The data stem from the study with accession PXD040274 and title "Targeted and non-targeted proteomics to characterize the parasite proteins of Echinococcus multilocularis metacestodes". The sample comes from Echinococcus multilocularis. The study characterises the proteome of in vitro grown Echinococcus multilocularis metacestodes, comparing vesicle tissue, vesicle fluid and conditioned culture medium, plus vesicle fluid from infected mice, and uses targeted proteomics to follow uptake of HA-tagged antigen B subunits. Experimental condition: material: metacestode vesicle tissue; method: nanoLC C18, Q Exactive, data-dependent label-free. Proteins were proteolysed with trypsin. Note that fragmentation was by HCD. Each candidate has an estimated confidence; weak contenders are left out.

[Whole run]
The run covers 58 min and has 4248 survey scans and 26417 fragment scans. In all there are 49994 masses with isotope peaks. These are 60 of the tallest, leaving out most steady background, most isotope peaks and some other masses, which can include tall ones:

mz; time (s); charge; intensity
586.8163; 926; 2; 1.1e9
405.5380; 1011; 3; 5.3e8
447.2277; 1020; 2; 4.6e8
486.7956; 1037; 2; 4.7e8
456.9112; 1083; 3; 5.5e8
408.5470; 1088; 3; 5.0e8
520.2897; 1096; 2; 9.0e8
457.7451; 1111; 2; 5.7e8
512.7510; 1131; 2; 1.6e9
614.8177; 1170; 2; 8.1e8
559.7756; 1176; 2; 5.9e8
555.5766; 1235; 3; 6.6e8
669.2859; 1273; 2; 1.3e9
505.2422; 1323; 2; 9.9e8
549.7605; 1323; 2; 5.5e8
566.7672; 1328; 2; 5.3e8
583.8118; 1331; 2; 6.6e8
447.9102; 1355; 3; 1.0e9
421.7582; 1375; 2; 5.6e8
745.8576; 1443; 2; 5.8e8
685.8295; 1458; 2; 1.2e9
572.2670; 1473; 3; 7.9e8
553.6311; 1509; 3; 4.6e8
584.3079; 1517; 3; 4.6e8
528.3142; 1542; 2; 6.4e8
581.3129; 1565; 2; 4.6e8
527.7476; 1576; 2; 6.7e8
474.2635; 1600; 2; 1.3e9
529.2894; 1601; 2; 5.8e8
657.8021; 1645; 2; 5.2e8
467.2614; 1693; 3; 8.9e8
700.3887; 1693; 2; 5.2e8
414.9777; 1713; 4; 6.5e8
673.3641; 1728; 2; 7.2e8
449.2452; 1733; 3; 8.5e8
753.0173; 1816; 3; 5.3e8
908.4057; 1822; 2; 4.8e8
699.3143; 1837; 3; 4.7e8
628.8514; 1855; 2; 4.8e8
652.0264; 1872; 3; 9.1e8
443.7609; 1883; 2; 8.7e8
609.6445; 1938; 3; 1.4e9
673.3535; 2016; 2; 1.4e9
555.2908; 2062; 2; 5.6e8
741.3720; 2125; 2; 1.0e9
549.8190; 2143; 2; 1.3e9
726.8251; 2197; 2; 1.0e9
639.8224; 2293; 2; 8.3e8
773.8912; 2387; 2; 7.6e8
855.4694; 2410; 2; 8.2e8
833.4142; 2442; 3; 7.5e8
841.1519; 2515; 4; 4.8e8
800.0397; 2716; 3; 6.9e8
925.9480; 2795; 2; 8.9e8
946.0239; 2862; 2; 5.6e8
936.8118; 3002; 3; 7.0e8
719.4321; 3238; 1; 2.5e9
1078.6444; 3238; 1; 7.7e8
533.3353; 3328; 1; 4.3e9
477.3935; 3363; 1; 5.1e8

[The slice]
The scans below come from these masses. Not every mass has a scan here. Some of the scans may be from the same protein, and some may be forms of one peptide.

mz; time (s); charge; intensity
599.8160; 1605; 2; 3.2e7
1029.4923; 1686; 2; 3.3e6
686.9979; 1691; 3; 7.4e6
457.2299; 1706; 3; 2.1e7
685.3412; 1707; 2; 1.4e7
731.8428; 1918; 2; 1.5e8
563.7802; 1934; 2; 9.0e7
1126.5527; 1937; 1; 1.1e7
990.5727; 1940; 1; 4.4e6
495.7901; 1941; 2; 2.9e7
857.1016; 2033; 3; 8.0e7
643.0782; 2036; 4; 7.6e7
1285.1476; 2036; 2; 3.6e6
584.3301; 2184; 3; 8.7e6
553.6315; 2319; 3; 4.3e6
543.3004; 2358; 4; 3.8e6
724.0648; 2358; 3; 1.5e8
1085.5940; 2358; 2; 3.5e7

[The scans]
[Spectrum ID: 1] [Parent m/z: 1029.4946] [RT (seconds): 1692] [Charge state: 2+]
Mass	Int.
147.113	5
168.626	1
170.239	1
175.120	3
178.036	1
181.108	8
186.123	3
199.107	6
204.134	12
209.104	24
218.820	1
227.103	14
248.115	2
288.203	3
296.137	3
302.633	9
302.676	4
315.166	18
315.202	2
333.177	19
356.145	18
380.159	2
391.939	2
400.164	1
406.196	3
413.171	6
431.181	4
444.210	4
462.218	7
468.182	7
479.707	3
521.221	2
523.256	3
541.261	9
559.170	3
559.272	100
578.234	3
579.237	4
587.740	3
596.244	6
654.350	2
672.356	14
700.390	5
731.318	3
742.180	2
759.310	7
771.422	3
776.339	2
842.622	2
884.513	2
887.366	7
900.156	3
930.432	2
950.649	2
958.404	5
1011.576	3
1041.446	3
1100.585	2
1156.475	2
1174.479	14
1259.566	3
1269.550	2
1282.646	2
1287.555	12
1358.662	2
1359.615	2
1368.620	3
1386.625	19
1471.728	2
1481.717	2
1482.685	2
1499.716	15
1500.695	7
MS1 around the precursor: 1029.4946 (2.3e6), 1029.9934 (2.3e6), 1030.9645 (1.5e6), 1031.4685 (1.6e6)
Matched peaks:
| m/z | ion |
|---|---|
| 147.113 | y1 |
| 204.134 | y2 |
| 333.177 | y3 |
| 462.218 | y4 |
| 559.272 | y5 |
| 672.356 | y6 |
| 771.422 | y7 |
| 884.513 | y8 |
| 1100.585 | y10 |
| 209.104 | b2 |
| 296.137 | b3 |
| 468.182 | b5 |
| 596.244 | b6 |
| 759.310 | b7 |
| 887.366 | b8 |
| 958.404 | b9 |
| 479.707 | b9^2+ |
| 1174.479 | b11 |
| 587.740 | b11^2+ |
| 1287.555 | b12 |
| 1386.625 | b13 |
| 1499.716 | b14 |
| 186.123 | y2-H2O |
| 315.166 | y3-H2O |
| 444.210 | y4-H2O |
| 541.261 | y5-H2O |
| 654.350 | y6-H2O |
| 1282.646 | y12-NH3 |
| 578.234 | b6-H2O |
| 1041.446 | b10-H2O |
| 521.221 | b10-H2O^2+ |
| 1156.475 | b11-H2O |
| 579.237 | b11-NH3^2+ |
| 1269.550 | b12-H2O |
| 1368.620 | b13-H2O |
| 1481.717 | b14-H2O |
| 1482.685 | b14-NH3 |
| 181.108 | a2 |
| 1259.566 | a12 |
| 1471.728 | a14 |
| 199.107 | internal PE-CO |
| 227.103 | internal PE |
| 356.145 | internal PEE |
| 413.171 | internal PEEG |
Match: HASGDQYQATDLVIPEEGK
Confidence: 99%
Protein: Isocitrate dehydrogenase [NADP] (EmuJ_001068500, A0A068YDW6)

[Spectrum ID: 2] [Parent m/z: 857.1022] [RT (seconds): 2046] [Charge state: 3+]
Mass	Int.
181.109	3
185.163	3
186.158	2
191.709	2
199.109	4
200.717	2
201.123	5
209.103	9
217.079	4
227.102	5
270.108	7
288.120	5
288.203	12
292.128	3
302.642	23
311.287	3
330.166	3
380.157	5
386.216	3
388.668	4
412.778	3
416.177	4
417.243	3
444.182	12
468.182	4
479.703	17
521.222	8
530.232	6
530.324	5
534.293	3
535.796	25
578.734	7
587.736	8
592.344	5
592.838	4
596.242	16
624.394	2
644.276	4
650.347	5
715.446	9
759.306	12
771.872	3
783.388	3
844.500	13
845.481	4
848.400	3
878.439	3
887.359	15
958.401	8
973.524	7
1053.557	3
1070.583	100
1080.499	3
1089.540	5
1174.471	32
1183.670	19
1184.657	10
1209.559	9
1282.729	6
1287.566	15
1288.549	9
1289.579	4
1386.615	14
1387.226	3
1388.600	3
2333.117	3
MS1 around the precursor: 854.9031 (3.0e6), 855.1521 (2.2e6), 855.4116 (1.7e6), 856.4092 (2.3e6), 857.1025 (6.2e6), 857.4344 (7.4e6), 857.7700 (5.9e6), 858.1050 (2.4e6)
Against scan 1, the neutral mass is about 511.31 Da heavier. The peaks in common include scan 1's b7, b8, b9, b9^2+, b11, b11^2+, b12 and b13. Moved by the same mass: that scan's y2 to 715.446 (y6 here), y3 to 844.500 (y7 here), y4 to 973.524 (y8 here), y5 to 1070.583 (y9 here), y6 to 1183.670 (y10 here).
Matched peaks:
| m/z | ion |
|---|---|
| 288.203 | y2 |
| 417.243 | y3 |
| 530.324 | y4 |
| 715.446 | y6 |
| 844.500 | y7 |
| 973.524 | y8 |
| 1070.583 | y9 |
| 535.796 | y9^2+ |
| 1183.670 | y10 |
| 592.344 | y10^2+ |
| 1282.729 | y11 |
| 209.103 | b2 |
| 468.182 | b5 |
| 596.242 | b6 |
| 759.306 | b7 |
| 380.157 | b7^2+ |
| 887.359 | b8 |
| 444.182 | b8^2+ |
| 958.401 | b9 |
| 479.703 | b9^2+ |
| 530.232 | b10^2+ |
| 1174.471 | b11 |
| 587.736 | b11^2+ |
| 1287.566 | b12 |
| 644.276 | b12^2+ |
| 1386.615 | b13 |
| 1053.557 | y9-NH3 |
| 521.222 | b10-H2O^2+ |
| 578.734 | b11-H2O^2+ |
| 181.109 | a2 |
| 199.109 | internal PE-CO |
| 217.079 | internal TD |
| 227.102 | internal PE |
| 270.108 | internal ATD-H2O |
| 288.120 | internal ATD |
| 292.128 | internal QY |
| 330.166 | internal TDL |
| 416.177 | internal QATD |
Match: HASGDQYQATDLVIPEEGKLELR
Confidence: 99%
Protein: Isocitrate dehydrogenase [NADP] (EmuJ_001068500, A0A068YDW6)

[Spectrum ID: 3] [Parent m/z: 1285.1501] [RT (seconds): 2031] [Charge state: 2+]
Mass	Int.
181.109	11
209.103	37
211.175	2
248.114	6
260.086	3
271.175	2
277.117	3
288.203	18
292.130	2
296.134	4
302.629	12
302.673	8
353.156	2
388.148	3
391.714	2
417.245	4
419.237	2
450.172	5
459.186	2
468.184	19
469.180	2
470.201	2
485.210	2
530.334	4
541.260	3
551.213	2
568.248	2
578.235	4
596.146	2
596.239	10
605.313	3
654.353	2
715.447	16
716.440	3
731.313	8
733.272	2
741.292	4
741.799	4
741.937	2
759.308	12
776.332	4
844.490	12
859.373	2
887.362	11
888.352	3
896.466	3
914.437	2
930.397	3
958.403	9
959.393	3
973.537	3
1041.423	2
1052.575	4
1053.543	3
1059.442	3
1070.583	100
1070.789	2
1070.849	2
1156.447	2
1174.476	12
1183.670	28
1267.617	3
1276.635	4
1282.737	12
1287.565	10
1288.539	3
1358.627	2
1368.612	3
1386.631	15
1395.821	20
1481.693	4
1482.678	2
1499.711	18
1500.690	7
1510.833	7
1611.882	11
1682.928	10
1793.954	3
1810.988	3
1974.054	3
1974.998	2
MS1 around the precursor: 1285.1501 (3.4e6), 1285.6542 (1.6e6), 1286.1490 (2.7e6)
Same neutral mass as scan 2, at another charge and at about the same time. Shared peaks include scan 2's y3, y4, y6, y7, y8, y9, y10 and y11.
Matched peaks:
| m/z | ion |
|---|---|
| 288.203 | y2 |
| 417.245 | y3 |
| 530.334 | y4 |
| 715.447 | y6 |
| 844.490 | y7 |
| 973.537 | y8 |
| 1070.583 | y9 |
| 1183.670 | y10 |
| 1282.737 | y11 |
| 1395.821 | y12 |
| 1510.833 | y13 |
| 1611.882 | y14 |
| 1682.928 | y15 |
| 1810.988 | y16 |
| 1974.054 | y17 |
| 209.103 | b2 |
| 296.134 | b3 |
| 353.156 | b4 |
| 468.184 | b5 |
| 596.239 | b6 |
| 759.308 | b7 |
| 887.362 | b8 |
| 958.403 | b9 |
| 1059.442 | b10 |
| 1174.476 | b11 |
| 1287.565 | b12 |
| 1386.631 | b13 |
| 1499.711 | b14 |
| 271.175 | y2-NH3 |
| 1052.575 | y9-H2O |
| 1793.954 | y16-NH3 |
| 450.172 | b5-H2O |
| 578.235 | b6-H2O |
| 741.292 | b7-H2O |
| 1368.612 | b13-H2O |
| 1481.693 | b14-H2O |
| 1482.678 | b14-NH3 |
| 181.109 | a2 |
| 568.248 | a6 |
| 731.313 | a7 |
| 859.373 | a8 |
| 1358.627 | a13 |
| 1276.635 | p-NH3^2+ |
| 260.086 | internal SGD |
| 292.130 | internal QY |
| 388.148 | internal SGDQ |
| 541.260 | internal PEEGK |
Match: HASGDQYQATDLVIPEEGKLELR
Confidence: 99%
Protein: Isocitrate dehydrogenase [NADP] (EmuJ_001068500, A0A068YDW6)

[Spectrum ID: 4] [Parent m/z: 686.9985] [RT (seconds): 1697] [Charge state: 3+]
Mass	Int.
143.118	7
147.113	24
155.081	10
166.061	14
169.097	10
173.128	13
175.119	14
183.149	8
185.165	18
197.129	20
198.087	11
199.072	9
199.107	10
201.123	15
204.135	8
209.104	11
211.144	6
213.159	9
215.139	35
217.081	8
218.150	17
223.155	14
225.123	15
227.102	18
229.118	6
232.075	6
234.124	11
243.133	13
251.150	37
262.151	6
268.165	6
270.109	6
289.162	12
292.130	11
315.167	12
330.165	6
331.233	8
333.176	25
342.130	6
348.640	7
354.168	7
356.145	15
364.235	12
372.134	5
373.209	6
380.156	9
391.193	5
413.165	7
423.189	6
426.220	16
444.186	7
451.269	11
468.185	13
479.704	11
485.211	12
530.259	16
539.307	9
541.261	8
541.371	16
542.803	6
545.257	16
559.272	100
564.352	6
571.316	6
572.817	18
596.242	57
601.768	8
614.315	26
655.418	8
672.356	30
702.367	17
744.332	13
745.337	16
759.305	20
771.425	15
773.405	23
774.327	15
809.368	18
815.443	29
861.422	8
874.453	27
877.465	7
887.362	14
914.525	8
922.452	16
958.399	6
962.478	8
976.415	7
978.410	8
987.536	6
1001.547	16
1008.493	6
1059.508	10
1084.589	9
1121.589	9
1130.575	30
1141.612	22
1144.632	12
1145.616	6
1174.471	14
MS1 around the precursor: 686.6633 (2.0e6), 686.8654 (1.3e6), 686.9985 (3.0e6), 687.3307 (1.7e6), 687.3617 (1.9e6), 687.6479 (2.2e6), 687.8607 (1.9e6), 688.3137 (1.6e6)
Matched peaks:
| m/z | ion |
|---|---|
| 147.113 | y1 |
| 204.135 | y2 |
| 333.176 | y3 |
| 559.272 | y5 |
| 672.356 | y6 |
| 771.425 | y7 |
| 209.104 | b2 |
| 468.185 | b5 |
| 596.242 | b6 |
| 759.305 | b7 |
| 380.156 | b7^2+ |
| 887.362 | b8 |
| 444.186 | b8^2+ |
| 958.399 | b9 |
| 479.704 | b9^2+ |
| 1174.471 | b11 |
| 315.167 | y3-H2O |
| 541.261 | y5-H2O |
| 330.165 | internal TDL |
| 356.145 | internal PEE |
| 413.165 | internal PEEG |
Match: HASGDQYQATDLVIPEEGK isolated at M+1
Confidence: 99%
Protein: Isocitrate dehydrogenase [NADP] (EmuJ_001068500, A0A068YDW6)

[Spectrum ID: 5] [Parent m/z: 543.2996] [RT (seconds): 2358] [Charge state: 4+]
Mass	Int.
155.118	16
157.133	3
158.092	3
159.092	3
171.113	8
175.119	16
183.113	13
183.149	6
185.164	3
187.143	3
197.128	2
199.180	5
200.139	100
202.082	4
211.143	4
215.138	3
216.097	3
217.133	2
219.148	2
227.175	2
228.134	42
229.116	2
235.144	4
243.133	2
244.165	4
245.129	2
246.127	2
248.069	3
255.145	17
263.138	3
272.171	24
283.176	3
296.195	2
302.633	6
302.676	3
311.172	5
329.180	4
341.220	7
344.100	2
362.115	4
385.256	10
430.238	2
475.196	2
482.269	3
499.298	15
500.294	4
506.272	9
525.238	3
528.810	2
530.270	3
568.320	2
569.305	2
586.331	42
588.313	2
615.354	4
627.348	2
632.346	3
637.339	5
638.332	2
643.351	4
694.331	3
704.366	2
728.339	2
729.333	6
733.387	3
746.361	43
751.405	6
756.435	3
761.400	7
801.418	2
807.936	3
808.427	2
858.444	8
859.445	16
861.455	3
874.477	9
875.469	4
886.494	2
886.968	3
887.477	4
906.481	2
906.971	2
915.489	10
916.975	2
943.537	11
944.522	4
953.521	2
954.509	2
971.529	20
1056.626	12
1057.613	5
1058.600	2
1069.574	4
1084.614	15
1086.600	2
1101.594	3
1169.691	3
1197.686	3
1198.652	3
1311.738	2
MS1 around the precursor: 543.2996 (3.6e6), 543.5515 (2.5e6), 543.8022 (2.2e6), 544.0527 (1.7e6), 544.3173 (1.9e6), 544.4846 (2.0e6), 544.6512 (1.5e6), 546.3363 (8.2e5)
Matched peaks:
| m/z | ion |
|---|---|
| 175.119 | y1 |
| 272.171 | y2 |
| 385.256 | y3 |
| 499.298 | y4 |
| 586.331 | y5 |
| 746.361 | y6 |
| 859.445 | y7 |
| 1069.574 | y9 |
| 751.405 | y12^2+ |
| 807.936 | y13^2+ |
| 886.968 | y15^2+ |
| 915.489 | y16^2+ |
| 228.134 | b2 |
| 341.220 | b3 |
| 1101.594 | b10 |
| 1198.652 | b11 |
| 1311.738 | b12 |
| 158.092 | y1-NH3 |
| 255.145 | y2-NH3 |
| 482.269 | y4-NH3 |
| 568.320 | y5-H2O |
| 569.305 | y5-NH3 |
| 729.333 | y6-NH3 |
| 954.509 | y8-H2O |
| 906.481 | y16-H2O^2+ |
| 906.971 | y16-NH3^2+ |
| 200.139 | a2 |
| 171.113 | internal IG |
| 183.149 | internal PI-CO |
| 187.143 | internal TI-CO |
| 197.128 | internal TI-H2O |
| 199.180 | internal II-CO |
| 202.082 | internal SN |
| 211.143 | internal PI |
| 215.138 | internal TI |
| 216.097 | internal GGT |
| 227.175 | internal II |
| 248.069 | internal C(cam)S |
| 329.180 | internal IGGT |
| 344.100 | internal C(cam)SN-H2O |
| 362.115 | internal C(cam)SN |
| 475.196 | internal IC(cam)SN |
| 530.270 | internal FREP |
| 887.477 | y15^2+ M+1 |
Match: NIIGGTIFREPIIC(cam)SNIPR
Confidence: 99%
Protein: Isocitrate dehydrogenase [NADP] (EmuJ_001068500, A0A068YDW6)

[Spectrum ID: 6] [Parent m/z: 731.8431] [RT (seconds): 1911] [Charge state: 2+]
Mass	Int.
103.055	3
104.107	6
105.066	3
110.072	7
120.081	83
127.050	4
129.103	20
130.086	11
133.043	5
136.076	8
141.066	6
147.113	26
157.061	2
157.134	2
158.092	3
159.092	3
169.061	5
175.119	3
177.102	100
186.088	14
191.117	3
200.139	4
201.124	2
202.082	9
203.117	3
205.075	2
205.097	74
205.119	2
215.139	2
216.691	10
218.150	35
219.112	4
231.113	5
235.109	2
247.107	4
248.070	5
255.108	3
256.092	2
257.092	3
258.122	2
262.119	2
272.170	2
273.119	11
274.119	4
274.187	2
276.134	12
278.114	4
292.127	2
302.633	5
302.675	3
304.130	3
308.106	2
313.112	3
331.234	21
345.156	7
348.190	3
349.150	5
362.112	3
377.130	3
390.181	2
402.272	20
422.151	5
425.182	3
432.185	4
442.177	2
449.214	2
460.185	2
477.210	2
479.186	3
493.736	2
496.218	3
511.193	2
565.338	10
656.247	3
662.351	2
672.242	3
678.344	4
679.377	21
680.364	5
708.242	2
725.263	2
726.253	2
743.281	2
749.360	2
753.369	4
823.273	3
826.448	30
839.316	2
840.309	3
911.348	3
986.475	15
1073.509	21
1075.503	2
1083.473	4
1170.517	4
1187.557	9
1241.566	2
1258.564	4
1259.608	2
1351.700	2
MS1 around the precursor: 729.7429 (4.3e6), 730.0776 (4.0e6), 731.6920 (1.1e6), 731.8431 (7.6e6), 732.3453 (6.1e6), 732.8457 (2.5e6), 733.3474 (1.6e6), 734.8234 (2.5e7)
Matched peaks:
| m/z | ion |
|---|---|
| 147.113 | y1 |
| 218.150 | y2 |
| 331.234 | y3 |
| 402.272 | y4 |
| 565.338 | y5 |
| 679.377 | y6 |
| 826.448 | y7 |
| 986.475 | y8 |
| 493.736 | y8^2+ |
| 1073.509 | y9 |
| 1187.557 | y10 |
| 205.097 | b2 |
| 276.134 | b3 |
| 390.181 | b4 |
| 477.210 | b5 |
| 129.103 | y1-H2O |
| 130.086 | y1-NH3 |
| 200.139 | y2-H2O |
| 201.124 | y2-NH3 |
| 662.351 | y6-NH3 |
| 1170.517 | y10-NH3 |
| 1241.566 | y11-NH3 |
| 258.122 | b3-H2O |
| 460.185 | b5-NH3 |
| 177.102 | a2 |
| 449.214 | a5 |
| 158.092 | internal AN-CO |
| 186.088 | internal AN |
| 191.117 | internal FA-CO |
| 202.082 | internal NS |
| 219.112 | internal FA |
| 235.109 | internal YA |
| 248.070 | internal SC(cam) |
| 255.108 | internal ANS-H2O |
| 262.119 | internal FN |
| 273.119 | internal ANS |
| 278.114 | internal NY |
| 308.106 | internal C(cam)F |
| 348.190 | internal YAL |
| 349.150 | internal NYA |
| 362.112 | internal NSC(cam) |
| 422.151 | internal C(cam)FN |
| 425.182 | internal FNY |
| 496.218 | internal FNYA |
| 120.081 | F immonium |
| 133.043 | C(cam) immonium |
| 136.076 | Y immonium |
Match: GFANSC(cam)FNYALAK
Confidence: 99%
Protein: Isocitrate dehydrogenase [NADP] (EmuJ_001068500, A0A068YDW6)

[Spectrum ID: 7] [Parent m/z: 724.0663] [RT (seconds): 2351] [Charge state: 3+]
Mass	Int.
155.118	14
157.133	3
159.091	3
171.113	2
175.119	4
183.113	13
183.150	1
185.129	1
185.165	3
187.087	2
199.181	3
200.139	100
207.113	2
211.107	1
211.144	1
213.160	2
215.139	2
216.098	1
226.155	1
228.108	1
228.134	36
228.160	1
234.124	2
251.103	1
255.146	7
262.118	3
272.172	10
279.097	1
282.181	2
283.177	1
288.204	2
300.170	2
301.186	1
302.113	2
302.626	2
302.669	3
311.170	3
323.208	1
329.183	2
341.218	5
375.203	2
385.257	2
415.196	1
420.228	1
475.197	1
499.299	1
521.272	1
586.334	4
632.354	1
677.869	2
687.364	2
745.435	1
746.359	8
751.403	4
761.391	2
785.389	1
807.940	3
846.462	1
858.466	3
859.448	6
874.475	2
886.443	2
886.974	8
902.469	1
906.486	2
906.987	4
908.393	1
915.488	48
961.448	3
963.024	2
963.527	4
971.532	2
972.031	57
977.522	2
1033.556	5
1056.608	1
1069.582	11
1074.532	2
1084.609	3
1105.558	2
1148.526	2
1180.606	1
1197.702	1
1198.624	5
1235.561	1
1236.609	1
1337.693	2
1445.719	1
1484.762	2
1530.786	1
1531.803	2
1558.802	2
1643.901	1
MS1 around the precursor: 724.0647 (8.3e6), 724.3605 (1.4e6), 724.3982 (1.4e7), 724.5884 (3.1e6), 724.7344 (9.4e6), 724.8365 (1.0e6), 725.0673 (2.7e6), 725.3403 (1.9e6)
The same neutral mass as scan 5, in a different charge state and at about the same time. The peaks in common include scan 5's y5, y6, y7, y9, y12^2+, y13^2+, y15^2+ and y16^2+.
Matched peaks:
| m/z | ion |
|---|---|
| 175.119 | y1 |
| 272.172 | y2 |
| 385.257 | y3 |
| 499.299 | y4 |
| 586.334 | y5 |
| 746.359 | y6 |
| 859.448 | y7 |
| 1069.582 | y9 |
| 1198.624 | y10 |
| 677.869 | y11^2+ |
| 751.403 | y12^2+ |
| 807.940 | y13^2+ |
| 858.466 | y14^2+ |
| 886.974 | y15^2+ |
| 915.488 | y16^2+ |
| 972.031 | y17^2+ |
| 228.134 | b2 |
| 341.218 | b3 |
| 255.146 | y2-NH3 |
| 1180.606 | y10-H2O |
| 1337.693 | y11-NH3 |
| 1484.762 | y12-NH3 |
| 906.486 | y16-H2O^2+ |
| 963.024 | y17-H2O^2+ |
| 963.527 | y17-NH3^2+ |
| 211.107 | b2-NH3 |
| 323.208 | b3-H2O |
| 200.139 | a2 |
| 171.113 | internal IG |
| 183.150 | internal PI-CO |
| 211.144 | internal PI |
| 215.139 | internal TI |
| 216.098 | internal GGT |
| 329.183 | internal IGGT |
| 475.197 | internal IC(cam)SN |
| 906.987 | y16-H2O^2+ M+1 |
Match: NIIGGTIFREPIIC(cam)SNIPR
Confidence: 99%
Protein: Isocitrate dehydrogenase [NADP] (EmuJ_001068500, A0A068YDW6)

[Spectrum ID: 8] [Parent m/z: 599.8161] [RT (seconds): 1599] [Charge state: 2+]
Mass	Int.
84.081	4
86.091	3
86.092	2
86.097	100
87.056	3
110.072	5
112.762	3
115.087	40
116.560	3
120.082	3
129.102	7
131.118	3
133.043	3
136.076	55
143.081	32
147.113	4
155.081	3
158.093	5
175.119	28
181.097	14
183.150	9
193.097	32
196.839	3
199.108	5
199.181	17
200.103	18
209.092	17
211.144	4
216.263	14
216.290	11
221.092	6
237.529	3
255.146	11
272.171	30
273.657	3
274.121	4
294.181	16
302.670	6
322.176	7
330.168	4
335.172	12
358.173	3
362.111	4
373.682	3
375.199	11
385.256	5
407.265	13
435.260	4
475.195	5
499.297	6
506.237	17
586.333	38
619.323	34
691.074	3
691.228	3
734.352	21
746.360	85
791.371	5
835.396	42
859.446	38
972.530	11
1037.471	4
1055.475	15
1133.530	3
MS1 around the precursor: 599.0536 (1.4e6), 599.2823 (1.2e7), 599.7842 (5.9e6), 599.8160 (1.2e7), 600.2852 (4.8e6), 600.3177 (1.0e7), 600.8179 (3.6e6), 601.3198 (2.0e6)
Against scan 5, the neutral mass is about 971.55 Da lighter. Shared peaks include that scan's y1, y2, y3, y4, y5, y6 and y7.
Matched peaks:
| m/z | ion |
|---|---|
| 175.119 | y1 |
| 272.171 | y2 |
| 385.256 | y3 |
| 499.297 | y4 |
| 586.333 | y5 |
| 746.360 | y6 |
| 373.682 | y6^2+ |
| 859.446 | y7 |
| 972.530 | y8 |
| 158.093 | y1-NH3 |
| 255.146 | y2-NH3 |
| 209.092 | b2-H2O |
| 322.176 | b3-H2O |
| 435.260 | b4-H2O |
| 199.108 | a2 |
| 183.150 | internal PI-CO |
| 211.144 | internal PI |
| 274.121 | internal IC(cam) |
| 362.111 | internal C(cam)SN |
| 475.195 | internal IC(cam)SN |
| 86.097 | L/I immonium |
| 87.056 | N immonium |
| 133.043 | C(cam) immonium |
Match: EPIIC(cam)SNIPR
Confidence: 99%
Protein: Isocitrate dehydrogenase [NADP] (EmuJ_001068500, A0A068YDW6)

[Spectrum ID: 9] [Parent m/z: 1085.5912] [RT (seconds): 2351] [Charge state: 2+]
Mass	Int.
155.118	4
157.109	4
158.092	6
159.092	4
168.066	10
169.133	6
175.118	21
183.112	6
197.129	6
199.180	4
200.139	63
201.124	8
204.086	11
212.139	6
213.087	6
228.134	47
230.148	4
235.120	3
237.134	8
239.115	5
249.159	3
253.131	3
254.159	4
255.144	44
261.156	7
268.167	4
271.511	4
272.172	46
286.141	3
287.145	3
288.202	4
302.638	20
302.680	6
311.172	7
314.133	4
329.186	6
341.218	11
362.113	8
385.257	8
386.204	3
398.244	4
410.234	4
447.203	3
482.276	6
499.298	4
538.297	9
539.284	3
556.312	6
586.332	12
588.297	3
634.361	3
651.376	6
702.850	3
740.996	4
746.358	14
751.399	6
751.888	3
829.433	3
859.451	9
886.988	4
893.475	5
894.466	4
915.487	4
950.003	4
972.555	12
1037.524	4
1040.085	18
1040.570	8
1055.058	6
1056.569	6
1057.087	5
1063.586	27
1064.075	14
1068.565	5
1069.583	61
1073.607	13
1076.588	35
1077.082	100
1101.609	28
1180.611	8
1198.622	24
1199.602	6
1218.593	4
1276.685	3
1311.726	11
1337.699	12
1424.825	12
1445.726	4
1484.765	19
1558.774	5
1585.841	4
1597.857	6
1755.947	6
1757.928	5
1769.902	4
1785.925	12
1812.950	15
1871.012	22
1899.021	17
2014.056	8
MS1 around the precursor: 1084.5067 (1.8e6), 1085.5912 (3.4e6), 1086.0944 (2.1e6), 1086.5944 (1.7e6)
The same neutral mass as scan 5, in a different charge state and at about the same time. Shared peaks include that scan's y4, y5, y6, y7, y9, y12^2+, y15^2+ and y16^2+.
Matched peaks:
| m/z | ion |
|---|---|
| 175.118 | y1 |
| 272.172 | y2 |
| 385.257 | y3 |
| 499.298 | y4 |
| 586.332 | y5 |
| 746.358 | y6 |
| 859.451 | y7 |
| 1069.583 | y9 |
| 1198.622 | y10 |
| 751.399 | y12^2+ |
| 886.988 | y15^2+ |
| 915.487 | y16^2+ |
| 228.134 | b2 |
| 341.218 | b3 |
| 398.244 | b4 |
| 556.312 | b6 |
| 972.555 | b9 |
| 1101.609 | b10 |
| 1311.726 | b12 |
| 1424.825 | b13 |
| 1785.925 | b16 |
| 893.475 | b16^2+ |
| 1899.021 | b17 |
| 950.003 | b17^2+ |
| 157.109 | y1-H2O |
| 158.092 | y1-NH3 |
| 254.159 | y2-H2O |
| 255.144 | y2-NH3 |
| 482.276 | y4-NH3 |
| 1180.611 | y10-H2O |
| 1337.699 | y11-NH3 |
| 1484.765 | y12-NH3 |
| 1597.857 | y13-NH3 |
| 1755.947 | y15-NH3 |
| 1812.950 | y16-NH3 |
| 538.297 | b6-H2O |
| 539.284 | b6-NH3 |
| 651.376 | b7-H2O |
| 200.139 | a2 |
| 1073.607 | a10 |
| 1757.928 | a16 |
| 1871.012 | a17 |
| 1076.588 | p-H2O^2+ |
| 1077.082 | p-NH3^2+ |
| 362.113 | internal C(cam)SN |
Match: NIIGGTIFREPIIC(cam)SNIPR
Confidence: 99%
Protein: Isocitrate dehydrogenase [NADP] (EmuJ_001068500, A0A068YDW6)

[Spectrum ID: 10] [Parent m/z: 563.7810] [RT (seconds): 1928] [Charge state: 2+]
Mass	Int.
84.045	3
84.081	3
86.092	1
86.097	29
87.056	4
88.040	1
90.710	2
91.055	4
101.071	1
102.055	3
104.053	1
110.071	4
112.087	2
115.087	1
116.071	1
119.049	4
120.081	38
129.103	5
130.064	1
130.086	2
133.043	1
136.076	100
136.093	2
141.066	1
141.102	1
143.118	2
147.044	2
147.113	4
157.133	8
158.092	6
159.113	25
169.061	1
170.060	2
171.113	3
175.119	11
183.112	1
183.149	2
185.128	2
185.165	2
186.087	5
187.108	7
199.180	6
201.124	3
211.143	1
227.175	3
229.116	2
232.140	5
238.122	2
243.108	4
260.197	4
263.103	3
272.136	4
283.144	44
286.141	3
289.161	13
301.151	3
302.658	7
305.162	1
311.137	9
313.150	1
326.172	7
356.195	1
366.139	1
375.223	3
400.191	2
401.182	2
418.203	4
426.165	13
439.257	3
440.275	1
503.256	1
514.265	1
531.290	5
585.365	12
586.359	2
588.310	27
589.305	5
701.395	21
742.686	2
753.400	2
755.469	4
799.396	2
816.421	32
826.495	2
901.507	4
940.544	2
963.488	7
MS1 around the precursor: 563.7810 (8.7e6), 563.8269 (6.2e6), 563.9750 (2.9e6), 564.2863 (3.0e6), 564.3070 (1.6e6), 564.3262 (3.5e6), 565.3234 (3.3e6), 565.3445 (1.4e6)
Matched peaks:
| m/z | ion |
|---|---|
| 175.119 | y1 |
| 289.161 | y2 |
| 418.203 | y3 |
| 531.290 | y4 |
| 588.310 | y5 |
| 701.395 | y6 |
| 816.421 | y7 |
| 963.488 | y8 |
| 311.137 | b2 |
| 426.165 | b3 |
| 158.092 | y1-NH3 |
| 272.136 | y2-NH3 |
| 400.191 | y3-H2O |
| 401.182 | y3-NH3 |
| 514.265 | y4-NH3 |
| 799.396 | y7-NH3 |
| 283.144 | a2 |
| 143.118 | internal LG-CO |
| 171.113 | internal LG |
| 201.124 | internal DL-CO |
| 229.116 | internal DL |
| 263.103 | internal FD |
| 286.141 | internal DLG |
| 84.045 | E-H2O immonium |
| 86.097 | L/I immonium |
| 87.056 | N immonium |
| 88.040 | D immonium |
| 102.055 | E immonium |
| 112.087 | R-NH3 immonium |
| 120.081 | F immonium |
| 136.076 | Y immonium |
Match: YFDLGLENR
Confidence: 99%
Protein: Isocitrate dehydrogenase [NADP] (EmuJ_001068500, A0A068YDW6)
Apparently also in the isolation window: SVNAGLPIDLK [z=2] - y1 147.113, b2 187.108, y2 260.197, b3 301.151, y3 375.223, y7 755.469, y9 940.544

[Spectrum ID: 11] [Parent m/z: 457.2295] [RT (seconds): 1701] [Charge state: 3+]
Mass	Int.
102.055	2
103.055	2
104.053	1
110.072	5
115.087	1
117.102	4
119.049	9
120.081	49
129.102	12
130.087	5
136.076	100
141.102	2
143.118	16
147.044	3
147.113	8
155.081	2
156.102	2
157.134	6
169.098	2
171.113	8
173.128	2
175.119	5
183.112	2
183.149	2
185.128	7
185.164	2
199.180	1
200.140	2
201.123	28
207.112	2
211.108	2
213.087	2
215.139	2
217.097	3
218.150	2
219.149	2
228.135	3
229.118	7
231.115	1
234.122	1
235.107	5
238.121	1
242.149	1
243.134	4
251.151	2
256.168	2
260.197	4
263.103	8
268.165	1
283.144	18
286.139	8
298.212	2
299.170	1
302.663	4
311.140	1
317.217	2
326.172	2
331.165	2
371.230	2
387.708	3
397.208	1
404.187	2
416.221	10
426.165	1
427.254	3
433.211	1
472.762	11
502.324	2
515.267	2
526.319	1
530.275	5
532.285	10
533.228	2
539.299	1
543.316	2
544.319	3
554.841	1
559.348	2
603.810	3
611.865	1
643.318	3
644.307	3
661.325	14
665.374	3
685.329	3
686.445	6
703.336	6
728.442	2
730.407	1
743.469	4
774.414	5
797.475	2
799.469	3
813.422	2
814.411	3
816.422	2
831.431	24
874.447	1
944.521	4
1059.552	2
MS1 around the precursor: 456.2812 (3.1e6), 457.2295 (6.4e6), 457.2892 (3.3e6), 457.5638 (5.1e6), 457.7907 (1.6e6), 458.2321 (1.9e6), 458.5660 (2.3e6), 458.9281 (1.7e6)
Against scan 10, the neutral mass is about 243.12 Da heavier. The peaks in common include that scan's b2 and b3. Shifted by that mass: that scan's y2 to 532.285 (y4 here), y3 to 661.325 (y5 here), y4 to 774.414 (y6 here), y5 to 831.431 (y7 here), y6 to 944.521 (y8 here).
Matched peaks:
| m/z | ion |
|---|---|
| 147.113 | y1 |
| 532.285 | y4 |
| 661.325 | y5 |
| 331.165 | y5^2+ |
| 774.414 | y6 |
| 387.708 | y6^2+ |
| 831.431 | y7 |
| 416.221 | y7^2+ |
| 944.521 | y8 |
| 472.762 | y8^2+ |
| 1059.552 | y9 |
| 530.275 | y9^2+ |
| 603.810 | y10^2+ |
| 311.140 | b2 |
| 426.165 | b3 |
| 129.102 | y1-H2O |
| 130.087 | y1-NH3 |
| 643.318 | y5-H2O |
| 644.307 | y5-NH3 |
| 813.422 | y7-H2O |
| 814.411 | y7-NH3 |
| 283.144 | a2 |
| 143.118 | internal LG-CO |
| 171.113 | internal LG |
| 201.123 | internal DL-CO |
| 215.139 | internal LE-CO |
| 229.118 | internal DL |
| 235.107 | internal FD-CO |
| 243.134 | internal LE |
| 263.103 | internal FD |
| 286.139 | internal DLG |
| 433.211 | internal FDLG |
| 102.055 | E immonium |
| 120.081 | F immonium |
| 136.076 | Y immonium |
Match: YFDLGLENRDK
Confidence: 99%
Protein: Isocitrate dehydrogenase [NADP] (EmuJ_001068500, A0A068YDW6)

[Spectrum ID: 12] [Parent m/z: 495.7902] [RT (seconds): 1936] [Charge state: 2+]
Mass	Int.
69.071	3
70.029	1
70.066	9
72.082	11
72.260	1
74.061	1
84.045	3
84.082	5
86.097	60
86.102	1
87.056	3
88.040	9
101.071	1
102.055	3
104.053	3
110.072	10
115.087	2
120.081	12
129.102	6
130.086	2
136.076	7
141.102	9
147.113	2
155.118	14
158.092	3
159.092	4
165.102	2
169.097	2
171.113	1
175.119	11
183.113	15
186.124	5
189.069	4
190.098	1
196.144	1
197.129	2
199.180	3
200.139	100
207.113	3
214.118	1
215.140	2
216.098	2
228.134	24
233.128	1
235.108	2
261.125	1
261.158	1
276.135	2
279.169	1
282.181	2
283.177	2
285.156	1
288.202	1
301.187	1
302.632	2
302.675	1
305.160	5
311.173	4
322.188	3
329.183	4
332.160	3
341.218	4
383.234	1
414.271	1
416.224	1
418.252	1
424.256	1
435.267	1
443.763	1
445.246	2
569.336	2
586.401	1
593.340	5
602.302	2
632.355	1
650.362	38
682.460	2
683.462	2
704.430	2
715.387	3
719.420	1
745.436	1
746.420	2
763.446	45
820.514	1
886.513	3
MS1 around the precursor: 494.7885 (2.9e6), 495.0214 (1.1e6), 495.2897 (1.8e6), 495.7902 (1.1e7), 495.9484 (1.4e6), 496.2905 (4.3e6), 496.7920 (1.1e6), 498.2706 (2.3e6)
Relative to scan 9, this peptide measures about 1179.60 Da lighter. Recurring here: that scan's b2, b3 and y1.
Matched peaks:
| m/z | ion |
|---|---|
| 175.119 | y1 |
| 322.188 | y2 |
| 435.267 | y3 |
| 593.340 | y5 |
| 650.362 | y6 |
| 763.446 | y7 |
| 228.134 | b2 |
| 341.218 | b3 |
| 158.092 | y1-NH3 |
| 305.160 | y2-NH3 |
| 632.355 | y6-H2O |
| 745.436 | y7-H2O |
| 746.420 | y7-NH3 |
| 87.056 | a1 |
| 200.139 | a2 |
| 171.113 | internal IG |
| 197.129 | internal TI-H2O |
| 215.140 | internal TI |
| 216.098 | internal GGT |
| 261.158 | internal IF |
| 329.183 | internal IGGT |
| 74.061 | T immonium |
| 86.097 | L/I immonium |
| 120.081 | F immonium |
Match: NIIGGTIFR
Confidence: 99%
Protein: Isocitrate dehydrogenase [NADP] (EmuJ_001068500, A0A068YDW6)

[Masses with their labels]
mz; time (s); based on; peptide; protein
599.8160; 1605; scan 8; EPIIC(cam)SNIPR; Isocitrate dehydrogenase [NADP] (A0A068YDW6)
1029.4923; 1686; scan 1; HASGDQYQATDLVIPEEGK; Isocitrate dehydrogenase [NADP] (A0A068YDW6)
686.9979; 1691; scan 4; HASGDQYQATDLVIPEEGK isolated at M+1; Isocitrate dehydrogenase [NADP] (A0A068YDW6)
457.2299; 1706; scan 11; YFDLGLENRDK; Isocitrate dehydrogenase [NADP] (A0A068YDW6)
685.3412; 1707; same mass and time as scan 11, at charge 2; YFDLGLENRDK; Isocitrate dehydrogenase [NADP] (A0A068YDW6)
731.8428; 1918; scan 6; GFANSC(cam)FNYALAK; Isocitrate dehydrogenase [NADP] (A0A068YDW6)
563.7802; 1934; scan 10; YFDLGLENR; Isocitrate dehydrogenase [NADP] (A0A068YDW6)
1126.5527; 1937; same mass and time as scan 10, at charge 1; YFDLGLENR; Isocitrate dehydrogenase [NADP] (A0A068YDW6)
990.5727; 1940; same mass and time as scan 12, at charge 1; NIIGGTIFR; Isocitrate dehydrogenase [NADP] (A0A068YDW6)
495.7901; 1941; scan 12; NIIGGTIFR; Isocitrate dehydrogenase [NADP] (A0A068YDW6)
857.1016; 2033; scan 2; HASGDQYQATDLVIPEEGKLELR; Isocitrate dehydrogenase [NADP] (A0A068YDW6)
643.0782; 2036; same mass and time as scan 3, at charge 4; HASGDQYQATDLVIPEEGKLELR; Isocitrate dehydrogenase [NADP] (A0A068YDW6)
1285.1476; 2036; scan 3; HASGDQYQATDLVIPEEGKLELR; Isocitrate dehydrogenase [NADP] (A0A068YDW6)
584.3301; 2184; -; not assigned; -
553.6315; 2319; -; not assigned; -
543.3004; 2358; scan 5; NIIGGTIFREPIIC(cam)SNIPR; Isocitrate dehydrogenase [NADP] (A0A068YDW6)
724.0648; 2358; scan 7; NIIGGTIFREPIIC(cam)SNIPR; Isocitrate dehydrogenase [NADP] (A0A068YDW6)
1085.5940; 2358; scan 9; NIIGGTIFREPIIC(cam)SNIPR; Isocitrate dehydrogenase [NADP] (A0A068YDW6)

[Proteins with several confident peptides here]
- Scans 1, 2, 3, 4, 5, 6, 7, 8, 9, 10, 11 and 12: 8 peptides of Isocitrate dehydrogenase [NADP] (EmuJ_001068500, A0A068YDW6). These scans cover residues 52-62, 112-130, 144-166 and 201-213 of its 419 residues.